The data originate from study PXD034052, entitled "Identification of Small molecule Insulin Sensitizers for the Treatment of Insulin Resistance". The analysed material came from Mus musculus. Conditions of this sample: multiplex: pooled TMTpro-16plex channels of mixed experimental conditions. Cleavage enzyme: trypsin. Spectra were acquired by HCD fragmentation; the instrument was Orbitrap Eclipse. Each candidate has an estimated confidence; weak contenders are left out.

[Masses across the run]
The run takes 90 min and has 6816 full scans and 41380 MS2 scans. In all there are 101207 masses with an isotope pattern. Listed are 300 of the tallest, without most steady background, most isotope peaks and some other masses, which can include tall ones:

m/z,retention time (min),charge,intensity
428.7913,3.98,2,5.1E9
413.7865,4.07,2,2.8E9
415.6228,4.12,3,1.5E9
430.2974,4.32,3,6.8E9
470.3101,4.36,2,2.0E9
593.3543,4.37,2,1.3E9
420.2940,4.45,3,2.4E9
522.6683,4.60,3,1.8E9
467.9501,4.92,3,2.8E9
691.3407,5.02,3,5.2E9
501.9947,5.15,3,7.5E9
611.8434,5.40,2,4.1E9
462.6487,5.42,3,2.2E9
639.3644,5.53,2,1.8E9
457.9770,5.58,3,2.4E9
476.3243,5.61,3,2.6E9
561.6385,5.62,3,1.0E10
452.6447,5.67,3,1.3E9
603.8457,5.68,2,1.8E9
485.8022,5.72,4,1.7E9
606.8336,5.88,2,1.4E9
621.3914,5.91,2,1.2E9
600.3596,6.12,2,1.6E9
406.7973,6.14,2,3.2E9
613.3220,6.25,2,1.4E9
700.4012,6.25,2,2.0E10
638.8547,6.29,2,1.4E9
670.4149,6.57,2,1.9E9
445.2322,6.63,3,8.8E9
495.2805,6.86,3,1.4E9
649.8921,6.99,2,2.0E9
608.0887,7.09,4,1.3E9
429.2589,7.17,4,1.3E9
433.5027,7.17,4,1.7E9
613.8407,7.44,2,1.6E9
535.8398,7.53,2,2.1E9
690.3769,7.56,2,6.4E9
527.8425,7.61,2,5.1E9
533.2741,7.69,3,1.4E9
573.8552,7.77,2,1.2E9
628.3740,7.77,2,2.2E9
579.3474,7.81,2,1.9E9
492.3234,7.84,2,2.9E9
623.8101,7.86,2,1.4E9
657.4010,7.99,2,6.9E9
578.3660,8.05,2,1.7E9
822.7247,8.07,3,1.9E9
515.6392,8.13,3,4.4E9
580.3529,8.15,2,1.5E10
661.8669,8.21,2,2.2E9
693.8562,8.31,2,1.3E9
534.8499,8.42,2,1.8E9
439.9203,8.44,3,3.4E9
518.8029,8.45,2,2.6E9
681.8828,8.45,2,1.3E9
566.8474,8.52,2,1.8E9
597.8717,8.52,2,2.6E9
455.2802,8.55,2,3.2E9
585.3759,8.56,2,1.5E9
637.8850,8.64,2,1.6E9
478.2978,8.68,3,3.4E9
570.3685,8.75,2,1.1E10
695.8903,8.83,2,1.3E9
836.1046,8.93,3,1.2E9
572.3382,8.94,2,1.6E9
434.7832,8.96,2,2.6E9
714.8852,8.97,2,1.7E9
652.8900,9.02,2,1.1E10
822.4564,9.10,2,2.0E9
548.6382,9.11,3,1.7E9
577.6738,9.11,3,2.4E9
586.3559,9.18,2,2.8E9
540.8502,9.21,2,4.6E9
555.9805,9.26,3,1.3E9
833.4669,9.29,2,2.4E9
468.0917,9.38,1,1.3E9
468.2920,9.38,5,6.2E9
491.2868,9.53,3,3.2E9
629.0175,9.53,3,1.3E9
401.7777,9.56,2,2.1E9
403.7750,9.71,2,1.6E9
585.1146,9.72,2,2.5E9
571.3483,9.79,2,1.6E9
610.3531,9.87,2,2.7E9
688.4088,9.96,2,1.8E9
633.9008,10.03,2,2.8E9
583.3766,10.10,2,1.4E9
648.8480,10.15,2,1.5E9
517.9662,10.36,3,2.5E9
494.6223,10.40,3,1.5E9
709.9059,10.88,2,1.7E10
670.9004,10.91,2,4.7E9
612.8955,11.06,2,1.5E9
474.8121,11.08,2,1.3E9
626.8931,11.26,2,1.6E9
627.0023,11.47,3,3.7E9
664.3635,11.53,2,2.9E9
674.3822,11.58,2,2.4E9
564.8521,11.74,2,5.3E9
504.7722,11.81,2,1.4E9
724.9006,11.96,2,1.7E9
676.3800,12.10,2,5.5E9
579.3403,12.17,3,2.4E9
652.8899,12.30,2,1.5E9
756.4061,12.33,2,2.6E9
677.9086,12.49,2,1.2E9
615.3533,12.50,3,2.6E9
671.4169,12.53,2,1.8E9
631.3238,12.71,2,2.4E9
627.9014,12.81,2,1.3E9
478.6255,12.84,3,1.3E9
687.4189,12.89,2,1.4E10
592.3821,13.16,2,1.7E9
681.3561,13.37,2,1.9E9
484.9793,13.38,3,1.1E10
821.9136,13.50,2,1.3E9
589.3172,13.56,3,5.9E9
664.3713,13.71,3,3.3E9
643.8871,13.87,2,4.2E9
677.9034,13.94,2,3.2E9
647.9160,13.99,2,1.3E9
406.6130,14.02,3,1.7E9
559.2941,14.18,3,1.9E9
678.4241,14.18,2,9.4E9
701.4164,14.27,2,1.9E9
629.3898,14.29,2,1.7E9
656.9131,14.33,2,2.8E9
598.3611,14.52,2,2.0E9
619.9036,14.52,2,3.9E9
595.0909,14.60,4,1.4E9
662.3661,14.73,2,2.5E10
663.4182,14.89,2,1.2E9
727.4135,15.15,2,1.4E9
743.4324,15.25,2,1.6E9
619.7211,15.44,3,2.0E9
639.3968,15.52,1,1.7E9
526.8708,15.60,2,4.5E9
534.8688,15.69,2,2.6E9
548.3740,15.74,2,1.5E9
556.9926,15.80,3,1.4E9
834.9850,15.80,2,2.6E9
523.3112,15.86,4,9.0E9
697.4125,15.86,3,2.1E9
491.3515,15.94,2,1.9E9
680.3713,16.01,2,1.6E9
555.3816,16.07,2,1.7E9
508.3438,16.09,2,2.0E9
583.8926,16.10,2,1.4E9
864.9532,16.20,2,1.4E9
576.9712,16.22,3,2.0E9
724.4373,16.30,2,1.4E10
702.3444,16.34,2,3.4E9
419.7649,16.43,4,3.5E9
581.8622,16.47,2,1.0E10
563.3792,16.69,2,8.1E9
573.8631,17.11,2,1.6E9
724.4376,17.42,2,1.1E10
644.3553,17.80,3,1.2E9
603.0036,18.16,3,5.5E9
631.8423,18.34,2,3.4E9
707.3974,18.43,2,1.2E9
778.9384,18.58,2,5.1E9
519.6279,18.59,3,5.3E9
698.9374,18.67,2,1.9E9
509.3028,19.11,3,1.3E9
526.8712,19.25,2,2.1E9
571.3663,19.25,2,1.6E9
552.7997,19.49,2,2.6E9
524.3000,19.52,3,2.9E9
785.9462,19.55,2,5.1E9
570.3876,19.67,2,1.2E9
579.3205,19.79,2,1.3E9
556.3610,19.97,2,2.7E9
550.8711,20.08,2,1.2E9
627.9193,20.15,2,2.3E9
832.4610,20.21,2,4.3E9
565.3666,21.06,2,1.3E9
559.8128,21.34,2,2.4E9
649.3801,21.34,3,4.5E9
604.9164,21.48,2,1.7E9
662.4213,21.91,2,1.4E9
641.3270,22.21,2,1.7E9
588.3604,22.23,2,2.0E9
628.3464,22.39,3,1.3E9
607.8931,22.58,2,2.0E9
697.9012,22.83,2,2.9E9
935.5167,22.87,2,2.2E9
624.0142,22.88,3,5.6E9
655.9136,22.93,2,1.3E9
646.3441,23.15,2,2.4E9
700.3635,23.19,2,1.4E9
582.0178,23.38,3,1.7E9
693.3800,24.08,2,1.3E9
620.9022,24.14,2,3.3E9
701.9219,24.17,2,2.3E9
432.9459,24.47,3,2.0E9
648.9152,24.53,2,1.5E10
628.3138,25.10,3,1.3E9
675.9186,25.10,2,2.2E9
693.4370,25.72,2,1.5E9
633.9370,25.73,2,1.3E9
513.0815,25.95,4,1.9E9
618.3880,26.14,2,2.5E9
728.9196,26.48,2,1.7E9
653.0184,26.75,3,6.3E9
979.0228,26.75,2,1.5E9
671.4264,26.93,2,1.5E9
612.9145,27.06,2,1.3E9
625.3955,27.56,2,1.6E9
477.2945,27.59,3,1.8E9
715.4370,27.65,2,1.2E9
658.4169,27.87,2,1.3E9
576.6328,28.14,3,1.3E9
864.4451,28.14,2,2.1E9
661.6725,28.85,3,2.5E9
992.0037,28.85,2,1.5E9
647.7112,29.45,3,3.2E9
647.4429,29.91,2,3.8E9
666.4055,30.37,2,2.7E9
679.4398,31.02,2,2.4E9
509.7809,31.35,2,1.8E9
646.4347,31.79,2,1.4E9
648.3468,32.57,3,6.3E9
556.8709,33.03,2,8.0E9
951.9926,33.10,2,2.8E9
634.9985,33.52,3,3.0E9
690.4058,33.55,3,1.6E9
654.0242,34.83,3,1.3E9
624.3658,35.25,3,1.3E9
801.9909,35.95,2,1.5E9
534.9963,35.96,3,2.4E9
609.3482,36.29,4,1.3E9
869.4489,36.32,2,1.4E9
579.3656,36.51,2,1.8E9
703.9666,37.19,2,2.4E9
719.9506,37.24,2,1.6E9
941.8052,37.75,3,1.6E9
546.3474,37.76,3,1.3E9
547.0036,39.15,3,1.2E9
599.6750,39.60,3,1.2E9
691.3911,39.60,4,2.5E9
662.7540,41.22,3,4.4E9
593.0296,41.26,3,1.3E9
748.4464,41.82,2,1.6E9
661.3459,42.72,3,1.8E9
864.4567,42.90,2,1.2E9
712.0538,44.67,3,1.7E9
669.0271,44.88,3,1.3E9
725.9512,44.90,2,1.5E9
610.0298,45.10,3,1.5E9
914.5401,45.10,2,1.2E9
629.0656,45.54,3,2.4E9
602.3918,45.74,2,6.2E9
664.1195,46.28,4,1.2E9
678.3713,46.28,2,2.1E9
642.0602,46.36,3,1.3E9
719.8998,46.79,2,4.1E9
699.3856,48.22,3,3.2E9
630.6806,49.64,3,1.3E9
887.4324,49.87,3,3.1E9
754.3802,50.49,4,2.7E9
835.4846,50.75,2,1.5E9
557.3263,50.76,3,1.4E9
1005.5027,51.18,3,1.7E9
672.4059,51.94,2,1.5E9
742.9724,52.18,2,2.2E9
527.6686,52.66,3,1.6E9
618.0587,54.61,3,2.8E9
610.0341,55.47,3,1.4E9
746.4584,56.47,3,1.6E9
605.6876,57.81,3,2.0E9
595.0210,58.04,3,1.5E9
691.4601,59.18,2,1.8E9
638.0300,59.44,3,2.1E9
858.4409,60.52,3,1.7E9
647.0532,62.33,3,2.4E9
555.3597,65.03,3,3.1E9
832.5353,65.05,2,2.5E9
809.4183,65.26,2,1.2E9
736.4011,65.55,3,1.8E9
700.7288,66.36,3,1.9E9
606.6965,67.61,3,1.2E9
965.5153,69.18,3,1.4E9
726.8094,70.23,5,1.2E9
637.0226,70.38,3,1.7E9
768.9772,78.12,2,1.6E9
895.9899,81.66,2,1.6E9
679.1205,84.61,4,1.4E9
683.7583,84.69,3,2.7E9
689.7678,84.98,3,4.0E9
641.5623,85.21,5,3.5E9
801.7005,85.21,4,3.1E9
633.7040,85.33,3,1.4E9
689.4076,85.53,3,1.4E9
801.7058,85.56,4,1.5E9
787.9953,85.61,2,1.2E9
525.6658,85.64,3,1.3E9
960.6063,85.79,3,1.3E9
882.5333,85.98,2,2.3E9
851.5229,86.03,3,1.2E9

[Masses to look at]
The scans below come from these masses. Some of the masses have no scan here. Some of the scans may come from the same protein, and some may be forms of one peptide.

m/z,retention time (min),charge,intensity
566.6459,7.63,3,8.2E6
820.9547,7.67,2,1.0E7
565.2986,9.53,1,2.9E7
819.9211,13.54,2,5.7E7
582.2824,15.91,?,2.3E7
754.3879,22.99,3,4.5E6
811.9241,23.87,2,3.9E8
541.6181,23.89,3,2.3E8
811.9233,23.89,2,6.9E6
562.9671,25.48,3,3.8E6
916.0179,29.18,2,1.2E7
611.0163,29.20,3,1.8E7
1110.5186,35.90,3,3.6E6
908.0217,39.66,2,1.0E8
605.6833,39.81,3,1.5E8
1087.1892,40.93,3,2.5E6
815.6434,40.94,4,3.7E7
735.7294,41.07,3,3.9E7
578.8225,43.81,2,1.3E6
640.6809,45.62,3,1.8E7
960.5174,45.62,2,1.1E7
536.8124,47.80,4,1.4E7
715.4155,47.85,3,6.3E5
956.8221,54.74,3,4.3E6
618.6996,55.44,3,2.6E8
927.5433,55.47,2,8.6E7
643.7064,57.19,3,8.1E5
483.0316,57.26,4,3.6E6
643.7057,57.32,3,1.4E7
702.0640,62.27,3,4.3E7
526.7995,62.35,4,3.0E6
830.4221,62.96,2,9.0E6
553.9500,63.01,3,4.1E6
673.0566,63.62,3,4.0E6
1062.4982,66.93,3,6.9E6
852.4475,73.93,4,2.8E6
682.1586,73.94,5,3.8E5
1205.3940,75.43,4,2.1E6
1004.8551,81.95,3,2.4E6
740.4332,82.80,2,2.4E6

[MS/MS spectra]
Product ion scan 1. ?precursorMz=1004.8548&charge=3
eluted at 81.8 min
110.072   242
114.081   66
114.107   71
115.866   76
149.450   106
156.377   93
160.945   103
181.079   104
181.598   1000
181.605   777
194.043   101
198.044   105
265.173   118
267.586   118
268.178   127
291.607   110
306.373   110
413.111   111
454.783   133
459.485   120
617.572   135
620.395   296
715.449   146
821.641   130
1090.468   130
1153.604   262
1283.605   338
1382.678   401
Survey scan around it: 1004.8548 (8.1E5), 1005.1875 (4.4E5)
Fragment assignments: 1382.678 -> y(13), 1283.605 -> y(12), 620.395 -> b(3), 1153.604 -> b(8), 110.072 -> H immonium
Proposed peptide: (+304.21)-LTTPTYGDLNHLVSATMSGVTTC(+57.02)LR - about even, 60%

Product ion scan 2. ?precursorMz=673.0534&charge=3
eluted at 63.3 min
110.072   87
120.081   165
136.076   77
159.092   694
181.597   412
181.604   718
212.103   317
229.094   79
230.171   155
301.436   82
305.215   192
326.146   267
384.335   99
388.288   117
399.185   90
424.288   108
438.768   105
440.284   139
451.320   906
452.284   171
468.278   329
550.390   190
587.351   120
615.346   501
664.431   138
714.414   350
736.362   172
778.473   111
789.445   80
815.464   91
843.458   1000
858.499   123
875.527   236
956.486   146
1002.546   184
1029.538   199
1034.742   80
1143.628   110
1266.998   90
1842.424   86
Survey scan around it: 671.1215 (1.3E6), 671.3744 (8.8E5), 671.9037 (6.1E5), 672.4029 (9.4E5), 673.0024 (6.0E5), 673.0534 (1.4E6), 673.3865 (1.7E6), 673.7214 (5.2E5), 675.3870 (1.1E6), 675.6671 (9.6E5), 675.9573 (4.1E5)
Fragment assignments: 843.458 -> b(4), 451.320 -> y(1), 159.092 -> W immonium, 615.346 -> b(2), 714.414 -> b(3), 468.278 -> b(1), 212.103 -> internal-PN, 326.146 -> internal-PNN, 875.527 -> y(5), 1029.538 -> b(5), 305.215 -> cleaved tag, 550.390 -> y(2), 120.081 -> F immonium, 440.284 -> a(1), 664.431 -> y(3), 858.499 -> y(5)-NH3, 587.351 -> a(2), 778.473 -> y(4), 815.464 -> a(4), 229.094 -> internal-NN, 136.076 -> Y immonium
Proposed peptide: (+304.21)-YFVEWIPNNVK(+304.21) - almost certain, 99%

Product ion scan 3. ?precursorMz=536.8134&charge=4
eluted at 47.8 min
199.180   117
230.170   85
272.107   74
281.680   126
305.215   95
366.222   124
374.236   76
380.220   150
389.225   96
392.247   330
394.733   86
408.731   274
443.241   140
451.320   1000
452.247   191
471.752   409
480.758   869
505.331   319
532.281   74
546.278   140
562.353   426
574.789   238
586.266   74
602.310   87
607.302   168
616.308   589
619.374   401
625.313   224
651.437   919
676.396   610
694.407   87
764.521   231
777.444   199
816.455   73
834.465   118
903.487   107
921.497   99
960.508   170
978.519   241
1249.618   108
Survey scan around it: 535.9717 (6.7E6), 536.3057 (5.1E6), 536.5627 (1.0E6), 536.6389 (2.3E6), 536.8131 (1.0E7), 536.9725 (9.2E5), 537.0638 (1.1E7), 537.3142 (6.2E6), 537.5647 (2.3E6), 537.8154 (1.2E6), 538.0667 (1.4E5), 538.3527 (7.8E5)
Fragment assignments: 451.320 -> y(1), 651.437 -> y(3), 676.396 -> b(5), 562.353 -> b(3), 619.374 -> b(4), 392.247 -> b(1), 505.331 -> b(2), 978.519 -> b(9), 764.521 -> y(4), 777.444 -> b(6), 960.508 -> b(9)-H2O, 834.465 -> b(7), 1249.618 -> b(12)-H2O, 903.487 -> b(8)-H2O, 921.497 -> b(8), 305.215 -> cleaved tag, 816.455 -> b(7)-H2O
Proposed peptide: (+304.21)-SLGGGTGSGMGTLLISK(+304.21) - almost certain, 99%

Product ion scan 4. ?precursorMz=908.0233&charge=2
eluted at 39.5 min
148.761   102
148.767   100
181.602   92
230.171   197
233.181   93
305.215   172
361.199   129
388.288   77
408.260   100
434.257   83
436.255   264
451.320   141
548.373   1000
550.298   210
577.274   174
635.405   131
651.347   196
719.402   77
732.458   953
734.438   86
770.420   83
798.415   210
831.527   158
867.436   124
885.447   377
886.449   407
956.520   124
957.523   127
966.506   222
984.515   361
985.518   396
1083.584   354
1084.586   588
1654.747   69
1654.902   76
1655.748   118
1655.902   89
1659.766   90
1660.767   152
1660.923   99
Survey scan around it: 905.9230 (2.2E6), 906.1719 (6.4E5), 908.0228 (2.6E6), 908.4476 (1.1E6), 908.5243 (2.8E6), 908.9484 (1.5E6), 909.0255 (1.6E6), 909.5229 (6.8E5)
Fragment assignments: 548.373 -> y(2), 732.458 -> y(4), 886.449 -> b(5) M+1, 985.518 -> b(6) M+1, 885.447 -> b(5), 984.515 -> b(6), 1083.584 -> b(7), 436.255 -> b(1), 966.506 -> b(6)-H2O, 550.298 -> b(2), 798.415 -> b(4), 651.347 -> b(3), 305.215 -> cleaved tag, 831.527 -> y(5), 451.320 -> y(1), 635.405 -> y(3), 957.523 -> a(6) M+1, 867.436 -> b(5)-H2O, 956.520 -> a(6), 408.260 -> a(1), 770.420 -> a(4)
Proposed peptide: (+304.21)-MNTFSVVPSPK(+304.21) - almost certain, 99%

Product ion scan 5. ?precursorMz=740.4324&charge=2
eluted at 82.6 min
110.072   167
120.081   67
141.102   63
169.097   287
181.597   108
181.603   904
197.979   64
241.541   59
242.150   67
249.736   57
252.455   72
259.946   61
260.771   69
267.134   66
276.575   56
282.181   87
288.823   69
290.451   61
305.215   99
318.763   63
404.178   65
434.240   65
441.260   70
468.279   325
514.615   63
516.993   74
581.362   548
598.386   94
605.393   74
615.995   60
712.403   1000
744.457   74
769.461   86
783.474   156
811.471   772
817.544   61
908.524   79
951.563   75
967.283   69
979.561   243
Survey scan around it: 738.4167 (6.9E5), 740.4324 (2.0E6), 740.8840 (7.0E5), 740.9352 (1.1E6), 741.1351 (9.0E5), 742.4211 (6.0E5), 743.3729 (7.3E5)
Fragment assignments: 712.403 -> b(3), 811.471 -> b(4), 581.362 -> b(2), 468.279 -> b(1), 169.097 -> internal-PA, 979.561 -> b(6), 783.474 -> a(4), 305.215 -> cleaved tag, 282.181 -> internal-PAL, 908.524 -> b(5), 951.563 -> a(6), 242.150 -> y(3)-H2O, 141.102 -> internal-PA-CO
Proposed peptide: (+304.21)-YLMVPALQGAL - almost certain, 99%

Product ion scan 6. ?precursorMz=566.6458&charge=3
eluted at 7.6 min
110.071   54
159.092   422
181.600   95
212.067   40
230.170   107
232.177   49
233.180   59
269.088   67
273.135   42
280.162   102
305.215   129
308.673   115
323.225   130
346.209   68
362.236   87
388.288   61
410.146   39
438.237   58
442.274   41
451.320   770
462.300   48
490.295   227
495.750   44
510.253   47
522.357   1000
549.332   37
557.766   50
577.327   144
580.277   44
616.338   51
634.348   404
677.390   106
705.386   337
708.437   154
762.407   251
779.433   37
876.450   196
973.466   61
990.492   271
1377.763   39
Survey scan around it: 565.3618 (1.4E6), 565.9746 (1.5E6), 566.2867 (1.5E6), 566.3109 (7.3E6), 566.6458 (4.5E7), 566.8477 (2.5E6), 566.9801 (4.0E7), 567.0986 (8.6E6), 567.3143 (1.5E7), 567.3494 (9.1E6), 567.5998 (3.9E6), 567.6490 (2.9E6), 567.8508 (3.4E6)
Fragment assignments: 522.357 -> y(2), 451.320 -> y(1), 159.092 -> W immonium, 634.348 -> b(4), 705.386 -> b(5), 990.492 -> b(8), 762.407 -> b(6), 490.295 -> b(2), 876.450 -> b(7), 708.437 -> y(3), 577.327 -> b(3), 305.215 -> cleaved tag, 677.390 -> a(5), 362.236 -> b(1), 346.209 -> y(3)-NH3²⁺, 973.466 -> b(8)-NH3, 616.338 -> b(4)-H2O, 462.300 -> a(2), 549.332 -> a(3)
Proposed peptide: (+304.21)-GQSGAGNNWAK(+304.21) - almost certain, 99%

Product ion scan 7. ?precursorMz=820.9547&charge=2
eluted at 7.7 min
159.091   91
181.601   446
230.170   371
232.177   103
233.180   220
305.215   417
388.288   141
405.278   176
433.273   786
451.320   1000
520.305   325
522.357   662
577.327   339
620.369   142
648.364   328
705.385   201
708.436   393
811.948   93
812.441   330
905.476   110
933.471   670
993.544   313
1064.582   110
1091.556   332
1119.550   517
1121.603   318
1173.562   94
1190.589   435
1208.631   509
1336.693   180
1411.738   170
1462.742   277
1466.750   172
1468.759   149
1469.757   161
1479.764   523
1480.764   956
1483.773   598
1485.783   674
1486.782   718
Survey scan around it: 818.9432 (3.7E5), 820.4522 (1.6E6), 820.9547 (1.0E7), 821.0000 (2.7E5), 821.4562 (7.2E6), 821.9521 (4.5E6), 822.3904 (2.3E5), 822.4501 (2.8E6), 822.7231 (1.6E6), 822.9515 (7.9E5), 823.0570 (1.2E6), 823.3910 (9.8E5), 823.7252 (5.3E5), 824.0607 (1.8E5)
Compared with scan 6, the neutral mass is about 57.02 Da lighter. Shared peaks include that scan's y(1), y(2) and y(3). Shifted by that mass: that scan's b(2) to 433.273 (b(1) here), b(3) to 520.305 (b(2) here), b(4) to 577.327 (b(3) here), b(5) to 648.364 (b(4) here), b(6) to 705.385 (b(5) here).
Fragment assignments: 451.320 -> y(1), 433.273 -> b(1), 933.471 -> b(7), 522.357 -> y(2), 1119.550 -> b(8), 1208.631 -> y(9), 1190.589 -> b(9), 305.215 -> cleaved tag, 708.436 -> y(3), 577.327 -> b(3), 1091.556 -> a(8), 812.441 -> precursor-NH3²⁺, 648.364 -> b(4), 520.305 -> b(2), 1121.603 -> y(8), 993.544 -> y(6), 705.385 -> b(5), 405.278 -> a(1), 620.369 -> a(4), 905.476 -> a(7), 1064.582 -> y(7), 1173.562 -> b(9)-NH3, 811.948 -> precursor-H2O²⁺, 159.091 -> W immonium
Proposed peptide: (+304.21)-QSGAGNNWAK(+304.21) - almost certain, 99%

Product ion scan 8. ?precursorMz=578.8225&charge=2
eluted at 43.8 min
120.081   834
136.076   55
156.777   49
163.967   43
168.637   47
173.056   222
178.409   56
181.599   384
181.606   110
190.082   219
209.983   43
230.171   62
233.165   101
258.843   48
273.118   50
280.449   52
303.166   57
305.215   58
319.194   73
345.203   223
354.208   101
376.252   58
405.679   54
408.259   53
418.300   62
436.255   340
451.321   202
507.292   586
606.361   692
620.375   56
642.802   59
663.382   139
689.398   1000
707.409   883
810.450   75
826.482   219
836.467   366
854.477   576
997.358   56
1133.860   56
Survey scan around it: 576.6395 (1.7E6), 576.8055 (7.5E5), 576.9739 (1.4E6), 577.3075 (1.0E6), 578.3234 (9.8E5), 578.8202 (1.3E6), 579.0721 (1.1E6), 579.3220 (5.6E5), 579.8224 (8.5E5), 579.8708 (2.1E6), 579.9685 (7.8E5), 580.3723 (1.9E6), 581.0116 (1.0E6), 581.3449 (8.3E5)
Fragment assignments: 689.398 -> b(4)-H2O, 707.409 -> b(4), 120.081 -> F immonium, 606.361 -> b(3), 507.292 -> b(2), 854.477 -> b(5), 836.467 -> b(5)-H2O, 436.255 -> b(1), 173.056 -> y(2)-NH3, 190.082 -> y(2), 826.482 -> a(5), 305.215 -> cleaved tag, 303.166 -> y(3), 408.259 -> a(1)
Proposed peptide: (+304.21)-MAVTFIGN - almost certain, 99%

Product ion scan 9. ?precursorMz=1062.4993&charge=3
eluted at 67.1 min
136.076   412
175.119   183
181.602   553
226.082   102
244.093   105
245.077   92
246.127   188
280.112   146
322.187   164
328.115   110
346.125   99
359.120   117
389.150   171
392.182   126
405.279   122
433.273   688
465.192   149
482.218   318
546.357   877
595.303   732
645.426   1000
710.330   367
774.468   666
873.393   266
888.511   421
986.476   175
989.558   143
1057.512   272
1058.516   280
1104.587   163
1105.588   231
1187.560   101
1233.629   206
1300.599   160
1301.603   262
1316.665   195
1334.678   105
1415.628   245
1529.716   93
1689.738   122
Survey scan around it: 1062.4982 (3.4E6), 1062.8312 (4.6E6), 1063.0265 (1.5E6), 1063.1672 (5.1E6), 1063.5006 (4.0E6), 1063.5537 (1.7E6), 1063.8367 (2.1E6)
Fragment assignments: 645.426 -> b(3), 546.357 -> b(2), 595.303 -> y(4), 433.273 -> b(1), 774.468 -> b(4), 888.511 -> b(5), 136.076 -> Y immonium, 710.330 -> y(5), 482.218 -> y(3), 1058.516 -> y(8) M+1, 1057.512 -> y(8), 873.393 -> y(6), 1415.628 -> y(11), 1233.629 -> b(8), 1316.665 -> b(9)-H2O, 175.119 -> y(1), 986.476 -> y(7), 389.150 -> internal-C(+57.02)ID, 322.187 -> y(2), 1104.587 -> b(7), 1300.599 -> y(10), 465.192 -> y(3)-NH3, 989.558 -> b(6), 392.182 -> internal-LYD, 405.279 -> a(1), 359.120 -> internal-DNE, 328.115 -> internal-TDE-H2O, 244.093 -> internal-EN, 1334.678 -> b(9), 226.082 -> internal-EN-H2O, 346.125 -> internal-TDE, 245.077 -> internal-DE
Proposed peptide: (+304.21)-QLVENTDETYC(+57.02)IDNEALYDIC(+57.02)FR - almost certain, 99%

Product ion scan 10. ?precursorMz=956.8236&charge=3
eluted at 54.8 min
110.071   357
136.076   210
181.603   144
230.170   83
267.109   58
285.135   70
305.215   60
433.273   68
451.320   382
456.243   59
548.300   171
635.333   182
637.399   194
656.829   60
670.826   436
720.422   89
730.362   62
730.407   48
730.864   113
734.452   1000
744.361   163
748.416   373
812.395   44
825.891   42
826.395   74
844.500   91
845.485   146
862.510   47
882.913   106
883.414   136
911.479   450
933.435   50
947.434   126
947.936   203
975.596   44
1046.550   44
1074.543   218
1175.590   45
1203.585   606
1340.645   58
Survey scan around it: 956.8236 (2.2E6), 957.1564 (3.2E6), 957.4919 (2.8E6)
Fragment assignments: 734.452 -> y(3), 1203.585 -> b(7), 911.479 -> b(5), 670.826 -> b(8)²⁺, 451.320 -> y(1), 748.416 -> b(4), 110.071 -> H immonium, 1074.543 -> b(6), 136.076 -> Y immonium, 947.936 -> b(12)²⁺ M+1, 637.399 -> y(2), 635.333 -> b(3), 548.300 -> b(2), 744.361 -> b(9)²⁺, 845.485 -> y(4)-NH3, 883.414 -> b(11)²⁺ M+1, 947.434 -> b(12)²⁺, 882.913 -> b(11)²⁺, 844.500 -> y(4)-H2O, 720.422 -> a(4), 826.395 -> b(10)²⁺ M+1, 285.135 -> internal-HF, 433.273 -> b(1), 305.215 -> cleaved tag, 267.109 -> internal-EH, 1340.645 -> b(8), 730.407 -> b(4)-H2O, 862.510 -> y(4), 1175.590 -> a(7), 1046.550 -> a(6), 975.596 -> y(5), 825.891 -> b(10)²⁺
Proposed peptide: (+304.21)-QDSIYYEHFYNELQPWK(+304.21) - almost certain, 99%

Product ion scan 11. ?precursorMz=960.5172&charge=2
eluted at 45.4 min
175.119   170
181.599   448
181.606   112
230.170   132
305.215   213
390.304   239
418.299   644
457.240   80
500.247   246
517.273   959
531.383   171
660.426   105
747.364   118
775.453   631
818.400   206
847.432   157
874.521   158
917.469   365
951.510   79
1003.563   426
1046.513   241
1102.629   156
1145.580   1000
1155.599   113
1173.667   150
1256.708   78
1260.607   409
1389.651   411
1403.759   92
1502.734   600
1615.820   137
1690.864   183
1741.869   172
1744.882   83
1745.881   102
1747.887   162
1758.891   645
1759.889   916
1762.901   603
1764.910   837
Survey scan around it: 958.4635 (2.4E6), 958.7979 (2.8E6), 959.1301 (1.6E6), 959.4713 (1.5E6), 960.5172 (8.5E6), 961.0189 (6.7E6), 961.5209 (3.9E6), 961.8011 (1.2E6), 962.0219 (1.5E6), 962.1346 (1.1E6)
Fragment assignments: 1145.580 -> y(11), 517.273 -> y(5), 418.299 -> b(1), 775.453 -> b(4), 1502.734 -> y(14), 1003.563 -> b(6), 1389.651 -> y(13), 1260.607 -> y(12), 917.469 -> y(9), 500.247 -> y(5)-NH3, 1046.513 -> y(10), 390.304 -> a(1), 305.215 -> cleaved tag, 818.400 -> y(8), 531.383 -> b(2), 175.119 -> y(1), 874.521 -> b(5), 1102.629 -> b(7), 1173.667 -> b(8), 747.364 -> y(7), 660.426 -> b(3), 1403.759 -> b(10), 951.510 -> precursor-H2O²⁺, 1256.708 -> b(9)-H2O
Proposed peptide: (+304.21)-LLEDVEVATEPTGSR - almost certain, 99%

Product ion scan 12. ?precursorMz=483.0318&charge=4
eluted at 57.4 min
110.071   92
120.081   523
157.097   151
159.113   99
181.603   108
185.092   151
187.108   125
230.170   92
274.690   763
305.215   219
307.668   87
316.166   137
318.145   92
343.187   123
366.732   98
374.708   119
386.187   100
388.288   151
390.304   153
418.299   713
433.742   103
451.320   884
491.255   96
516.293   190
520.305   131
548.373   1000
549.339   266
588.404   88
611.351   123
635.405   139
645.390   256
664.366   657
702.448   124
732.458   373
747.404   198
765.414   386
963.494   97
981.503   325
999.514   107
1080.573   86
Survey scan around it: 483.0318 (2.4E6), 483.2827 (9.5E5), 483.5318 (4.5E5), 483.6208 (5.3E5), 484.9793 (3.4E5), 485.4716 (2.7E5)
Against scan 4, the neutral mass is about 114.07 Da heavier. The peaks in common include scan 4's y(1), y(2), y(3) and y(4). Moved by the same mass: scan 4's b(2) to 664.366 (b(3) here), b(3) to 765.414 (b(4) here), b(5) to 999.514 (b(6) here).
Fragment assignments: 548.373 -> y(2), 451.320 -> y(1), 274.690 -> y(2)²⁺, 418.299 -> b(1), 664.366 -> b(3), 120.081 -> F immonium, 765.414 -> b(4), 732.458 -> y(4), 981.503 -> b(6)-H2O, 549.339 -> b(2), 305.215 -> cleaved tag, 747.404 -> b(4)-H2O, 390.304 -> a(1), 157.097 -> internal-PS-CO, 185.092 -> internal-PS, 635.405 -> y(3), 187.108 -> internal-SV, 999.514 -> b(6), 159.113 -> internal-SV-CO, 366.732 -> y(4)²⁺, 1080.573 -> b(7)-H2O
Proposed peptide: (+304.21)-IMN(+0.98)TFSVVPSPK(+304.21) - almost certain, 99%

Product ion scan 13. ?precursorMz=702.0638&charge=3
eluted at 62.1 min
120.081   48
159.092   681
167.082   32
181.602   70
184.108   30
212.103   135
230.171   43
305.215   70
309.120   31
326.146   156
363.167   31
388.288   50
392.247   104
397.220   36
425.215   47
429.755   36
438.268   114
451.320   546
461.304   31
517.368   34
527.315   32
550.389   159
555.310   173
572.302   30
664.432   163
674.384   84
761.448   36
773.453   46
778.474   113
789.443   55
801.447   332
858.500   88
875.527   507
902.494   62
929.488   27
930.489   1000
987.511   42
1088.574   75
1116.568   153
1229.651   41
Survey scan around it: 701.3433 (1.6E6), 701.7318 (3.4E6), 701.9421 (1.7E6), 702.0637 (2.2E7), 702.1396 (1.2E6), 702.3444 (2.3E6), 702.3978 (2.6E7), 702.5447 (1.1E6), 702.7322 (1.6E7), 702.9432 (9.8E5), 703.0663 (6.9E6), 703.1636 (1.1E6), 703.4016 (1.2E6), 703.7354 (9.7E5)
Compared with scan 2, this peptide measures about 87.03 Da heavier. Recurring here: that scan's y(1), y(2), y(3), y(4) and y(5). Moved by the same mass: that scan's b(1) to 555.310 (b(2) here), b(3) to 801.447 (b(4) here), b(4) to 930.489 (b(5) here), b(5) to 1116.568 (b(6) here).
Fragment assignments: 930.489 -> b(5), 159.092 -> W immonium, 451.320 -> y(1), 875.527 -> y(5), 801.447 -> b(4), 555.310 -> b(2), 664.432 -> y(3), 550.389 -> y(2), 326.146 -> internal-PNN, 1116.568 -> b(6), 212.103 -> internal-PN, 438.268 -> y(5)²⁺, 778.474 -> y(4), 392.247 -> b(1), 858.500 -> y(5)-NH3, 674.384 -> a(3), 1088.574 -> a(6), 305.215 -> cleaved tag, 902.494 -> a(5), 120.081 -> F immonium, 425.215 -> internal-PNNV, 773.453 -> a(4), 1229.651 -> b(7), 429.755 -> y(5)-NH3²⁺, 761.448 -> y(4)-NH3, 527.315 -> a(2), 184.108 -> internal-PN-CO
Proposed peptide: (+304.21)-SYFVEWIPNNVK(+304.21) - almost certain, 99%

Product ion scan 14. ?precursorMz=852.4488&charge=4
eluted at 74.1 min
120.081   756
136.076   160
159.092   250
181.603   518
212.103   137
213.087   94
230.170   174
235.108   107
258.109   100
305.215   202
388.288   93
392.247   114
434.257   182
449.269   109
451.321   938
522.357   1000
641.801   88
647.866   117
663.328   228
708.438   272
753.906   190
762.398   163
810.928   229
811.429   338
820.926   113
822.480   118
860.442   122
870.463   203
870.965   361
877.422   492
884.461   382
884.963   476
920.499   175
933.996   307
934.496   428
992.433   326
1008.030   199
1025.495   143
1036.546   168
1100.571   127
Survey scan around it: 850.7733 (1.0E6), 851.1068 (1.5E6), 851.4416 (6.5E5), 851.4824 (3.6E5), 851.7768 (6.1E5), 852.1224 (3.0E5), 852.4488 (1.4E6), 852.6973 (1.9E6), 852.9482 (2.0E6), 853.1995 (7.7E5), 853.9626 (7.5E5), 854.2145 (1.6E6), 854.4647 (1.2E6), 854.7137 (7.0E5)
Against scan 6, this peptide measures about 1708.85 Da heavier. Shared peaks include that scan's y(1), y(2) and y(3).
Fragment assignments: 522.357 -> y(2), 451.321 -> y(1), 120.081 -> F immonium, 884.963 -> y(14)-H2O²⁺, 934.496 -> b(14)²⁺ M+1, 884.461 -> b(13)²⁺, 811.429 -> y(13)-H2O²⁺, 933.996 -> b(14)²⁺, 708.438 -> y(3), 159.092 -> W immonium, 810.928 -> b(12)²⁺, 305.215 -> cleaved tag, 753.906 -> b(11)²⁺, 822.480 -> y(4), 647.866 -> b(9)²⁺, 392.247 -> b(1), 449.269 -> b(2), 213.087 -> internal-PD
Proposed peptide: (+304.21)-SGPFGQIFRPDNFVFGQSGAGNNWAK(+304.21) - highly likely, 90%

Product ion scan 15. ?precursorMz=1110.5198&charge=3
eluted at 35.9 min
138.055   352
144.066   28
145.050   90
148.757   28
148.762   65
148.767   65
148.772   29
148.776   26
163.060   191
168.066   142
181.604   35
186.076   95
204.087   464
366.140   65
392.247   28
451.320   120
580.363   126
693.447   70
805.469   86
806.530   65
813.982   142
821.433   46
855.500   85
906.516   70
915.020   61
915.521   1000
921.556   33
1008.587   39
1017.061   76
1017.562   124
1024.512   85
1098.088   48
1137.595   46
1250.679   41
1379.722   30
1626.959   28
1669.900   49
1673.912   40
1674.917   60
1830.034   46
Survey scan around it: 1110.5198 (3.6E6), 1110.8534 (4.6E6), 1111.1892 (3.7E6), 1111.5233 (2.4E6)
Fragment assignments: 915.521 -> Y1²⁺, 204.087 -> HexNAc oxonium, 138.055 -> HexNAc fragment oxonium, 168.066 -> HexNAc-2H2O oxonium, 813.982 -> Y0²⁺, 580.363 -> y(2), 1017.562 -> Y2²⁺ M+1, 451.320 -> y(1), 186.076 -> HexNAc-H2O oxonium, 1017.061 -> Y2²⁺, 693.447 -> y(3), 806.530 -> y(4), 366.140 -> HexHexNAc oxonium, 1098.088 -> Y3²⁺, 821.433 -> b(5), 1830.034 -> Y1, 1008.587 -> y(6), 921.556 -> y(5), 1626.959 -> Y0, 392.247 -> b(1), 144.066 -> HexNAc fragment oxonium
Proposed peptide: (+304.21)-SN(+1702.58)LSDLLEK(+304.21) - highly likely, 90%

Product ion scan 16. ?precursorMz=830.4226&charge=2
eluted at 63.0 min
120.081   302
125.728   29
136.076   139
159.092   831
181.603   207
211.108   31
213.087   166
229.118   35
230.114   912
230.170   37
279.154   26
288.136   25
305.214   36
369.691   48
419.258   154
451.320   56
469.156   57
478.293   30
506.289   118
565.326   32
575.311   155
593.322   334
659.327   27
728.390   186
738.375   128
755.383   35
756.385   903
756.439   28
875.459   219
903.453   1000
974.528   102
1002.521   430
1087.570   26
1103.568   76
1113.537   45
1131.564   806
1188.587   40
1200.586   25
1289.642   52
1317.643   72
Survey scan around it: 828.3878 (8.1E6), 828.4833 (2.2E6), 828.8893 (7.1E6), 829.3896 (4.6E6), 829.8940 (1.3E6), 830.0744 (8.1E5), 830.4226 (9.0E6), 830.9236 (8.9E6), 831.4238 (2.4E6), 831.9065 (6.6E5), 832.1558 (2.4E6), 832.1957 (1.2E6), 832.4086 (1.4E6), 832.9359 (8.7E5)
Fragment assignments: 903.453 -> b(5), 230.114 -> y(2), 756.385 -> b(4), 159.092 -> W immonium, 1131.564 -> b(7), 1002.521 -> b(6), 593.322 -> b(3), 120.081 -> F immonium, 875.459 -> a(5), 728.390 -> a(4), 213.087 -> y(2)-NH3, 575.311 -> b(3)-H2O, 419.258 -> b(1), 136.076 -> Y immonium, 738.375 -> b(4)-H2O, 506.289 -> b(2), 974.528 -> a(6), 1103.568 -> a(7), 1317.643 -> b(8), 1289.642 -> a(8), 305.214 -> cleaved tag, 229.118 -> internal-VE, 565.326 -> a(3), 211.108 -> internal-VE-H2O, 478.293 -> a(2)
Proposed peptide: (+304.21)-NSSYFVEWIPN - almost certain, 99%

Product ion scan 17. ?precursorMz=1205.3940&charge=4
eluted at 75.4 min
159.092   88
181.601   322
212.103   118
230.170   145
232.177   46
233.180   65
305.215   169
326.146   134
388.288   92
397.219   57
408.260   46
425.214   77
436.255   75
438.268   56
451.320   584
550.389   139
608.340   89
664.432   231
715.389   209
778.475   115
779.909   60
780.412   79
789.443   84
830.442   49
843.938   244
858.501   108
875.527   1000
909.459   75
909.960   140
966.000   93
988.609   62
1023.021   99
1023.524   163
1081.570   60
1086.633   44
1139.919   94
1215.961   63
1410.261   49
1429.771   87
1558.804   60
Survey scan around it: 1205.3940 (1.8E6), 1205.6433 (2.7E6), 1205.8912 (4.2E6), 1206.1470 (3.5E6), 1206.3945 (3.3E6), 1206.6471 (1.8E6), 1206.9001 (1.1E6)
Compared with scan 13, this peptide measures about 2714.38 Da heavier. The peaks in common include that scan's y(1), y(2), y(3), y(4), y(5) and y(5)²⁺.
Fragment assignments: 875.527 -> y(5), 451.320 -> y(1), 843.938 -> b(9)²⁺, 664.432 -> y(3), 715.389 -> b(7)²⁺, 305.215 -> cleaved tag, 1023.524 -> b(12)²⁺ M+1, 909.960 -> b(10)²⁺ M+1, 550.389 -> y(2), 326.146 -> internal-PNN, 212.103 -> internal-PN, 778.475 -> y(4), 858.501 -> y(5)-NH3, 1023.021 -> b(12)²⁺, 966.000 -> b(11)²⁺, 608.340 -> b(5)²⁺, 159.092 -> W immonium, 1429.771 -> b(7), 780.412 -> b(8)²⁺ M+1, 425.214 -> internal-PNNV, 436.255 -> b(1), 909.459 -> b(10)²⁺, 988.609 -> y(6), 1558.804 -> b(8), 779.909 -> b(8)²⁺, 438.268 -> y(5)²⁺, 408.260 -> a(1), 1086.633 -> b(4)
Proposed peptide: (+304.21)-MSMK(+304.21)EVDEQMLNVQNK(+304.21)NSSYFVEWIPNNVK(+304.21) - almost certain, 99%

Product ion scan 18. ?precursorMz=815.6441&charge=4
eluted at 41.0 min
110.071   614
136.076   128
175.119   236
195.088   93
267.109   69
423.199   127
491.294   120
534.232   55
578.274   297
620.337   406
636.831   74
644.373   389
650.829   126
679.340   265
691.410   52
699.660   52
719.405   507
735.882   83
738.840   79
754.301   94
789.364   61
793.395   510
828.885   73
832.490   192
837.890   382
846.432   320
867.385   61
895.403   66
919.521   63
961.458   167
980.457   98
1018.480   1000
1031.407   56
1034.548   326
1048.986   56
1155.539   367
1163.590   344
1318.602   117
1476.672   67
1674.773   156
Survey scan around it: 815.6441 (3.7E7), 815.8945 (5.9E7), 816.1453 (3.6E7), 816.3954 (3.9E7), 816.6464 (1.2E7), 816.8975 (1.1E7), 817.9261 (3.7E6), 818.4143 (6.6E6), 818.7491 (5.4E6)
Fragment assignments: 1018.480 -> y(9), 110.071 -> H immonium, 793.395 -> b(11)²⁺, 719.405 -> b(3), 620.337 -> b(2), 644.373 -> y(5), 837.890 -> y(15)²⁺, 1155.539 -> y(10), 1163.590 -> b(7), 1034.548 -> b(6), 846.432 -> y(7), 578.274 -> y(10)²⁺, 679.340 -> b(9)²⁺, 175.119 -> y(1), 832.490 -> b(4), 961.458 -> y(8), 1674.773 -> y(15), 136.076 -> Y immonium, 423.199 -> internal-HGID, 650.829 -> b(8)²⁺, 491.294 -> b(1), 1318.602 -> y(11), 980.457 -> y(18)²⁺, 195.088 -> internal-HG, 735.882 -> b(10)²⁺, 738.840 -> y(13)²⁺, 828.885 -> y(15)-H2O²⁺, 267.109 -> internal-EH, 1476.672 -> y(13), 895.403 -> y(16)²⁺, 919.521 -> b(5), 789.364 -> y(14)²⁺, 1048.986 -> y(19)²⁺, 691.410 -> a(3), 699.660 -> y(19)³⁺
Proposed peptide: (+304.21)-WEVISDEHGIDPTGTYHGDSDLQLDR - almost certain, 99%

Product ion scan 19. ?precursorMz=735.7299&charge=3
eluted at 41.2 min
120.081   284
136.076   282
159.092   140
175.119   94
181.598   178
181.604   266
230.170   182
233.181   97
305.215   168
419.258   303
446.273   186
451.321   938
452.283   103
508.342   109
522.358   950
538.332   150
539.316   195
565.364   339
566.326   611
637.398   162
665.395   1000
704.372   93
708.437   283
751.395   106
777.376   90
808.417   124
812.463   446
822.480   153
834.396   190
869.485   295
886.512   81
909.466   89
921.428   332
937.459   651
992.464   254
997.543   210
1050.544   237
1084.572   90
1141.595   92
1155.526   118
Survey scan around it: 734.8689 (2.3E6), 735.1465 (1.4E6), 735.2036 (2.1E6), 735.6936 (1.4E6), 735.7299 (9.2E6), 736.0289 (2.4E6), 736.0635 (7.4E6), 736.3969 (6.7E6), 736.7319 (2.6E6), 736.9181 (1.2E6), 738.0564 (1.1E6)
Compared with scan 6, this peptide measures about 507.25 Da heavier. Shared peaks include that scan's y(1), y(2) and y(3). Shifted by that mass: scan 6's b(1) to 869.485 (b(5) here), b(2) to 997.543 (b(6) here), b(3) to 1084.572 (b(7) here), b(4) to 1141.595 (b(8) here).
Fragment assignments: 665.395 -> b(3), 522.358 -> y(2), 451.321 -> y(1), 566.326 -> b(2), 812.463 -> b(4), 419.258 -> b(1), 869.485 -> b(5), 120.081 -> F immonium, 708.437 -> y(3), 997.543 -> b(6), 305.215 -> cleaved tag, 637.398 -> a(3), 822.480 -> y(4), 538.332 -> a(2), 159.092 -> W immonium, 1141.595 -> b(8), 1084.572 -> b(7)
Proposed peptide: (+304.21)-NFVFGQSGAGNNWAK(+304.21) - almost certain, 99%

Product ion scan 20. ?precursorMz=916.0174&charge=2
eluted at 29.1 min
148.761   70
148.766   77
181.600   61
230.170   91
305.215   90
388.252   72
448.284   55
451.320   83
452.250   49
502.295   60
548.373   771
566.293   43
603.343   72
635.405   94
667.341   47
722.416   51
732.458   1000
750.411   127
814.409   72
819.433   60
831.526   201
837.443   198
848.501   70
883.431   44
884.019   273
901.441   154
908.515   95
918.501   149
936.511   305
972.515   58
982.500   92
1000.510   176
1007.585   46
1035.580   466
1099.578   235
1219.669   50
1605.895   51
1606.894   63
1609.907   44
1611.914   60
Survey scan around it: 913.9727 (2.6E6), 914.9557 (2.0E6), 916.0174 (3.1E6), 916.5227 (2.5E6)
Compared with scan 4, this peptide measures about 15.99 Da heavier. Shared peaks include scan 4's y(1), y(2), y(3), y(4) and y(5). Shifted by that mass: that scan's b(1) to 452.250, b(2) to 566.293, b(3) to 667.341, b(4) to 814.409, b(5) to 901.441.
Fragment assignments: 732.458 -> y(4), 548.373 -> y(2), 1035.580 -> b(7)-CH4SO, 936.511 -> b(6)-CH4SO, 884.019 -> precursor-CH4SO²⁺, 1099.578 -> b(7), 831.526 -> y(5), 837.443 -> b(5)-CH4SO, 1000.510 -> b(6), 901.441 -> b(5), 750.411 -> b(4)-CH4SO, 635.405 -> y(3), 982.500 -> b(6)-H2O, 305.215 -> cleaved tag, 451.320 -> y(1), 603.343 -> b(3)-CH4SO, 814.409 -> b(4), 502.295 -> b(2)-CH4SO, 972.515 -> a(6), 1219.669 -> b(9)-CH4SO, 452.250 -> b(1), 667.341 -> b(3), 883.431 -> b(5)-H2O, 566.293 -> b(2)
Proposed peptide: (+304.21)-M(+15.99)NTFSVVPSPK(+304.21) - almost certain, 99%

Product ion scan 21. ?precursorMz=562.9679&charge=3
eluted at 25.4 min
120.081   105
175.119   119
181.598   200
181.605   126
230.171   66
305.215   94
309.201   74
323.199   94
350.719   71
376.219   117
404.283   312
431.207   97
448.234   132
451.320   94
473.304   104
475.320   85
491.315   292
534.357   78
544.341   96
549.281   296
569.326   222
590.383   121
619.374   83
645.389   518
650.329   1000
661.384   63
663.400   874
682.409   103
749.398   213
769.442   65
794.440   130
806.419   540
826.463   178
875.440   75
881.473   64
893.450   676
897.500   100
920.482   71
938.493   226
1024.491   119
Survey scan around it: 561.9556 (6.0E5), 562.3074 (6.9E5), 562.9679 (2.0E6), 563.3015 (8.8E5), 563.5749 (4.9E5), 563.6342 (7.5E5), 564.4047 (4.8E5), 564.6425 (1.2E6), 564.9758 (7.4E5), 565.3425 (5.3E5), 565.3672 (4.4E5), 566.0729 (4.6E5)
Fragment assignments: 650.329 -> y(5), 663.400 -> b(4), 893.450 -> y(8), 806.419 -> y(7), 645.389 -> b(4)-H2O, 404.283 -> b(1), 549.281 -> y(4), 491.315 -> b(2), 938.493 -> b(7), 749.398 -> y(6), 448.234 -> y(3), 794.440 -> b(5), 175.119 -> y(1), 1024.491 -> y(9), 473.304 -> b(2)-H2O, 431.207 -> y(3)-NH3, 544.341 -> b(3)-H2O, 305.215 -> cleaved tag, 534.357 -> a(3), 875.440 -> y(8)-H2O, 920.482 -> b(7)-H2O, 881.473 -> b(6)
Proposed peptide: (+304.21)-VSATMSGVTTC(+57.02)LR - almost certain, 99%

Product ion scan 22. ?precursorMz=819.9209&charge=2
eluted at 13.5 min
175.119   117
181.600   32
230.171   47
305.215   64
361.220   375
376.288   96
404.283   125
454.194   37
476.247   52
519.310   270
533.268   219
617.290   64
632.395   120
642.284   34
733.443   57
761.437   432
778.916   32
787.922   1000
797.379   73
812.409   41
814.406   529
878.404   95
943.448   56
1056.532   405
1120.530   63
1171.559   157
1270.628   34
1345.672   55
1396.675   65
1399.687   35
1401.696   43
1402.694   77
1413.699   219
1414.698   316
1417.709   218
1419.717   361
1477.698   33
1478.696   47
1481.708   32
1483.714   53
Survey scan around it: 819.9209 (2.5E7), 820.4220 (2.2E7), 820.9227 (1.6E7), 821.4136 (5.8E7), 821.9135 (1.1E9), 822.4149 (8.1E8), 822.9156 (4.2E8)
Fragment assignments: 761.437 -> b(4), 361.220 -> y(3), 519.310 -> b(2), 404.283 -> b(1), 632.395 -> b(3), 175.119 -> y(1), 376.288 -> a(1), 878.404 -> y(8), 305.215 -> cleaved tag, 1120.530 -> y(10), 733.443 -> a(4), 476.247 -> y(4)
Proposed peptide: (+304.21)-VDLEP(+15.99)GTMDSVR - about even, 50%; or (+304.21)-VDLEPGTM(+15.99)DSVR - about even, 50%
These differ only in where the modification sits.

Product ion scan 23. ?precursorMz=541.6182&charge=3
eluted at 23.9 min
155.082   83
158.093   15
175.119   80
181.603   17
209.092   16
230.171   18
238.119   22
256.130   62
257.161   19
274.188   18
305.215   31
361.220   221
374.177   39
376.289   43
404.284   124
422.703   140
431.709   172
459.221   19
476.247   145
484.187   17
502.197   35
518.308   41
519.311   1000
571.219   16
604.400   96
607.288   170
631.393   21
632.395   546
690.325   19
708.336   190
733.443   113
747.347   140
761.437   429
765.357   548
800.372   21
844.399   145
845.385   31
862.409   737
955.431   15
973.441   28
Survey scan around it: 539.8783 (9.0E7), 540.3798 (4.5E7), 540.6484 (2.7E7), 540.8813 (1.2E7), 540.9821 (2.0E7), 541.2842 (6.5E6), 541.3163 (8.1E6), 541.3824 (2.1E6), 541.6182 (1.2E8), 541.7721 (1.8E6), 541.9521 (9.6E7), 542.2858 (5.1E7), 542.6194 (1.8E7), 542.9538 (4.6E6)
Fragment assignments: 519.311 -> b(2), 862.409 -> y(8), 765.357 -> y(7), 632.395 -> b(3), 761.437 -> b(4), 361.220 -> y(3), 708.336 -> y(6), 431.709 -> y(8)²⁺, 607.288 -> y(5), 476.247 -> y(4), 844.399 -> y(8)-H2O, 422.703 -> y(8)-H2O²⁺, 747.347 -> y(7)-H2O, 404.284 -> b(1), 733.443 -> a(4), 604.400 -> a(3), 155.082 -> internal-PG, 175.119 -> y(1), 256.130 -> internal-PGT, 376.289 -> a(1), 374.177 -> y(7)-H2O²⁺, 502.197 -> internal-PGTMD, 845.385 -> y(8)-NH3, 305.215 -> cleaved tag, 973.441 -> y(9)-H2O, 238.119 -> internal-PGT-H2O, 459.221 -> y(4)-NH3, 690.325 -> y(6)-H2O, 257.161 -> y(2)-NH3, 274.188 -> y(2), 158.093 -> y(1)-NH3
Proposed peptide: (+304.21)-VDLEPGTMDSVR - almost certain, 99%

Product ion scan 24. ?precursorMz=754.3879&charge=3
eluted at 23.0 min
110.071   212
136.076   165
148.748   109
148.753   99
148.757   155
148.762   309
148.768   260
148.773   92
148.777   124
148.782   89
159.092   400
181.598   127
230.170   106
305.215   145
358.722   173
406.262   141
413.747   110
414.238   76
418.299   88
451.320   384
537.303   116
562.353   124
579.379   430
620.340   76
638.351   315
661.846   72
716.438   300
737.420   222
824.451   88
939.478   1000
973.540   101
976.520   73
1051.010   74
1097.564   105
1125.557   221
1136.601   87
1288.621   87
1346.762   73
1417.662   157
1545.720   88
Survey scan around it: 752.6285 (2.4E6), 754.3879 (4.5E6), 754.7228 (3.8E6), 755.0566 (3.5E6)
Fragment assignments: 939.478 -> b(6), 579.379 -> y(2), 159.092 -> W immonium, 451.320 -> y(1), 638.351 -> b(3), 716.438 -> y(3), 737.420 -> b(4), 1125.557 -> b(7), 110.071 -> H immonium, 358.722 -> y(3)²⁺, 136.076 -> Y immonium, 1417.662 -> b(9), 305.215 -> cleaved tag, 406.262 -> b(1), 562.353 -> y(2)-NH3, 537.303 -> b(2), 1097.564 -> a(7), 973.540 -> y(5), 824.451 -> b(5), 1545.720 -> b(10), 1288.621 -> b(8), 1136.601 -> y(6), 414.238 -> y(4)-NH3²⁺, 620.340 -> b(3)-H2O, 661.846 -> y(7)²⁺
Proposed peptide: (+304.21)-TMTVSDWYEQHQK(+304.21) - almost certain, 99%

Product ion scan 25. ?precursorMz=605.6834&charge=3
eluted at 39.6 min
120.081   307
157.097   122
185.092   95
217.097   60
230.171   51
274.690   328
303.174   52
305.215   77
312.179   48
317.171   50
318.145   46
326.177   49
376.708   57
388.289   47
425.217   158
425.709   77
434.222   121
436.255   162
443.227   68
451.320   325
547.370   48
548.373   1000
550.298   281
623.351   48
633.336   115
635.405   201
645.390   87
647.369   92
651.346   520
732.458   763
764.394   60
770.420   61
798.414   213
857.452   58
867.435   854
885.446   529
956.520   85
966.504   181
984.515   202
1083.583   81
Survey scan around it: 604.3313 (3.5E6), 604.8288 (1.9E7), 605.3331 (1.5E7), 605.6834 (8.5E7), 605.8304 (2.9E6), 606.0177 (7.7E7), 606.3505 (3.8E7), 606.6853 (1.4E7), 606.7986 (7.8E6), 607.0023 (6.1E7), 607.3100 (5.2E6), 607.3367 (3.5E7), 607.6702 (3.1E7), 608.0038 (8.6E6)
Same neutral mass as scan 4, in a different charge state and at about the same time. Recurring here: scan 4's b(4), b(5), b(6), b(7), y(1), y(2), y(3) and y(4).
Fragment assignments: 548.373 -> y(2), 867.435 -> b(5)-H2O, 732.458 -> y(4), 885.446 -> b(5), 651.346 -> b(3), 274.690 -> y(2)²⁺, 451.320 -> y(1), 120.081 -> F immonium, 550.298 -> b(2), 798.414 -> b(4), 984.515 -> b(6), 635.405 -> y(3), 966.504 -> b(6)-H2O, 436.255 -> b(1), 157.097 -> internal-PS-CO, 633.336 -> b(3)-H2O, 185.092 -> internal-PS, 956.520 -> a(6), 1083.583 -> b(7), 305.215 -> cleaved tag, 770.420 -> a(4), 857.452 -> a(5), 623.351 -> a(3)
Proposed peptide: (+304.21)-MNTFSVVPSPK(+304.21) - almost certain, 99%

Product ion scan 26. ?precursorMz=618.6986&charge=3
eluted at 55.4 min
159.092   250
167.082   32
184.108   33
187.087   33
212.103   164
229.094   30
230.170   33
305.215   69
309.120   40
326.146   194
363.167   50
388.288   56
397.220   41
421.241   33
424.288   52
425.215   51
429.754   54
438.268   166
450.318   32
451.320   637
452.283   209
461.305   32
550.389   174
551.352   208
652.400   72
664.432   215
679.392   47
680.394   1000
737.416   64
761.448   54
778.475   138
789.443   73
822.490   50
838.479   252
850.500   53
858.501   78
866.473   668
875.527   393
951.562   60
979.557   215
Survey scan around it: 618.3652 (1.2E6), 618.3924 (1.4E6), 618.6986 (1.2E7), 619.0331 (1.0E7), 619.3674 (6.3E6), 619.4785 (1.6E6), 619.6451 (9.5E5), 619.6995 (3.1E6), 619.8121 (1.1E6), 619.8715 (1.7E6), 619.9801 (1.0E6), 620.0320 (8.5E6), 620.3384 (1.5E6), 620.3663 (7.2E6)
Relative to scan 2, this peptide measures about 163.06 Da lighter. Shared peaks include scan 2's y(1), y(2), y(3), y(4) and y(5). Moved by the same mass: scan 2's b(2) to 452.283 (b(1) here), b(3) to 551.352 (b(2) here), b(4) to 680.394 (b(3) here), b(5) to 866.473 (b(4) here).
Fragment assignments: 680.394 -> b(3), 866.473 -> b(4), 451.320 -> y(1), 875.527 -> y(5), 838.479 -> a(4), 159.092 -> W immonium, 664.432 -> y(3), 979.557 -> b(5), 452.283 -> b(1), 551.352 -> b(2), 326.146 -> internal-PNN, 550.389 -> y(2), 438.268 -> y(5)²⁺, 212.103 -> internal-PN, 778.475 -> y(4), 858.501 -> y(5)-NH3, 652.400 -> a(3), 305.215 -> cleaved tag, 951.562 -> a(5), 429.754 -> y(5)-NH3²⁺, 761.448 -> y(4)-NH3, 424.288 -> a(1), 425.215 -> internal-PNNV, 184.108 -> internal-PN-CO, 229.094 -> internal-NN
Proposed peptide: (+304.21)-FVEWIPNNVK(+304.21) - almost certain, 99%

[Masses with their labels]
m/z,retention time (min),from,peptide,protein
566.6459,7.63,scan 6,(+304.21)-GQSGAGNNWAK(+304.21),Tubb5 (or a close relative)
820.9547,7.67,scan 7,(+304.21)-QSGAGNNWAK(+304.21),Tubb5 (or a close relative)
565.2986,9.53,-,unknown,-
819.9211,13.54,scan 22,(+304.21)-VDLEP(+15.99)GTMDSVR (site uncertain),Tubb5 (or a close relative)
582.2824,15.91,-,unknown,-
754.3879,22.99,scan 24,(+304.21)-TMTVSDWYEQHQK(+304.21),Igbp1
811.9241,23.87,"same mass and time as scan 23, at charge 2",(+304.21)-VDLEPGTMDSVR,Tubb5 (or a close relative)
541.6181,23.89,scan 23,(+304.21)-VDLEPGTMDSVR,Tubb5 (or a close relative)
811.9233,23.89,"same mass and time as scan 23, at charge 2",(+304.21)-VDLEPGTMDSVR,Tubb5 (or a close relative)
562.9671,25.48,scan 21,(+304.21)-VSATMSGVTTC(+57.02)LR,Tubb5 (or a close relative)
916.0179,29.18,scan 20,(+304.21)-M(+15.99)NTFSVVPSPK(+304.21),Tubb5 (or a close relative)
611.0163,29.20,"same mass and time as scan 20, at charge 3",(+304.21)-M(+15.99)NTFSVVPSPK(+304.21),Tubb5 (or a close relative)
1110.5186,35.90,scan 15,(+304.21)-SN(+1702.58)LSDLLEK(+304.21),Poglut2
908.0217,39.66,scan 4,(+304.21)-MNTFSVVPSPK(+304.21),Tubb5 (or a close relative)
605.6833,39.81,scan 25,(+304.21)-MNTFSVVPSPK(+304.21),Tubb5 (or a close relative)
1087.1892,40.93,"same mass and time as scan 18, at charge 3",(+304.21)-WEVISDEHGIDPTGTYHGDSDLQLDR,Tubb5
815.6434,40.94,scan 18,(+304.21)-WEVISDEHGIDPTGTYHGDSDLQLDR,Tubb5
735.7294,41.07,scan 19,(+304.21)-NFVFGQSGAGNNWAK(+304.21),Tubb5 (or a close relative)
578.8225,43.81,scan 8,(+304.21)-MAVTFIGN,Tubb5
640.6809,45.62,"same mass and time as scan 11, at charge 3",(+304.21)-LLEDVEVATEPTGSR,Igbp1
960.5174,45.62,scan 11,(+304.21)-LLEDVEVATEPTGSR,Igbp1
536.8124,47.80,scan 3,(+304.21)-SLGGGTGSGMGTLLISK(+304.21),Tubb5 (or a close relative)
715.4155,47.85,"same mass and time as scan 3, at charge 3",(+304.21)-SLGGGTGSGMGTLLISK(+304.21),Tubb5 (or a close relative)
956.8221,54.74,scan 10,(+304.21)-QDSIYYEHFYNELQPWK(+304.21),Poglut2
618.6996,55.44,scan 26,(+304.21)-FVEWIPNNVK(+304.21),Tubb5 (or a close relative)
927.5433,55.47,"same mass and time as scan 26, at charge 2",(+304.21)-FVEWIPNNVK(+304.21),Tubb5 (or a close relative)
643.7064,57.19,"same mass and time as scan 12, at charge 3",(+304.21)-IMN(+0.98)TFSVVPSPK(+304.21),Tubb5 (or a close relative)
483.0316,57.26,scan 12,(+304.21)-IMN(+0.98)TFSVVPSPK(+304.21),Tubb5 (or a close relative)
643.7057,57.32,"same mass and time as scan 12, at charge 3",(+304.21)-IMN(+0.98)TFSVVPSPK(+304.21),Tubb5 (or a close relative)
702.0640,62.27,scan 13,(+304.21)-SYFVEWIPNNVK(+304.21),Tubb5 (or a close relative)
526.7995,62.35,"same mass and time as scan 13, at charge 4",(+304.21)-SYFVEWIPNNVK(+304.21),Tubb5 (or a close relative)
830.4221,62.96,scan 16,(+304.21)-NSSYFVEWIPN,Tubb5 (or a close relative)
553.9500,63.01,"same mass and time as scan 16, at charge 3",(+304.21)-NSSYFVEWIPN,Tubb5 (or a close relative)
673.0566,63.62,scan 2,(+304.21)-YFVEWIPNNVK(+304.21),Tubb5 (or a close relative)
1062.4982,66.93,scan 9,(+304.21)-QLVENTDETYC(+57.02)IDNEALYDIC(+57.02)FR,Tubb5 (or a close relative)
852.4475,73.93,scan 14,(+304.21)-SGPFGQIFRPDNFVFGQSGAGNNWAK(+304.21),Tubb5 (or a close relative)
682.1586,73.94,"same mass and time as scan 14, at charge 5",(+304.21)-SGPFGQIFRPDNFVFGQSGAGNNWAK(+304.21),Tubb5 (or a close relative)
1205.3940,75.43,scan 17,(+304.21)-MSMK(+304.21)EVDEQMLNVQNK(+304.21)NSSYFVEWIPNNVK(+304.21),Tubb5 (or a close relative)
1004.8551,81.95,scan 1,(+304.21)-LTTPTYGDLNHLVSATMSGVTTC(+57.02)LR (uncertain),"Tubb5 (or a close relative), if the peptide is right"
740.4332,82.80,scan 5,(+304.21)-YLMVPALQGAL,Igbp1

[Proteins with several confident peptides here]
- Scans 2, 3, 4, 6, 7, 8, 9, 12, 13, 14, 16, 17, 18, 19, 20, 21, 22, 23, 25 and 26: 17 peptides of Tubulin beta-5 chain (Tubb5, P99024). These scans cover residues 21-46, 66-103, 138-154, 163-174, 191-213, 229-241, 321-350 and 363-370 of its 444 residues. 15 of the peptides could also come from a close relative. Scan 1 may belong here too.
- Scans 5, 11 and 24: 3 peptides of Immunoglobulin-binding protein 1 (Igbp1, Q61249). These scans cover residues 23-37, 79-89 and 265-277 of its 340 residues.
- Scans 10 and 15: 2 peptides of Protein O-glucosyltransferase 2 (Poglut2, Q9JHP7). These scans cover residues 390-406 and 413-421 of its 502 residues.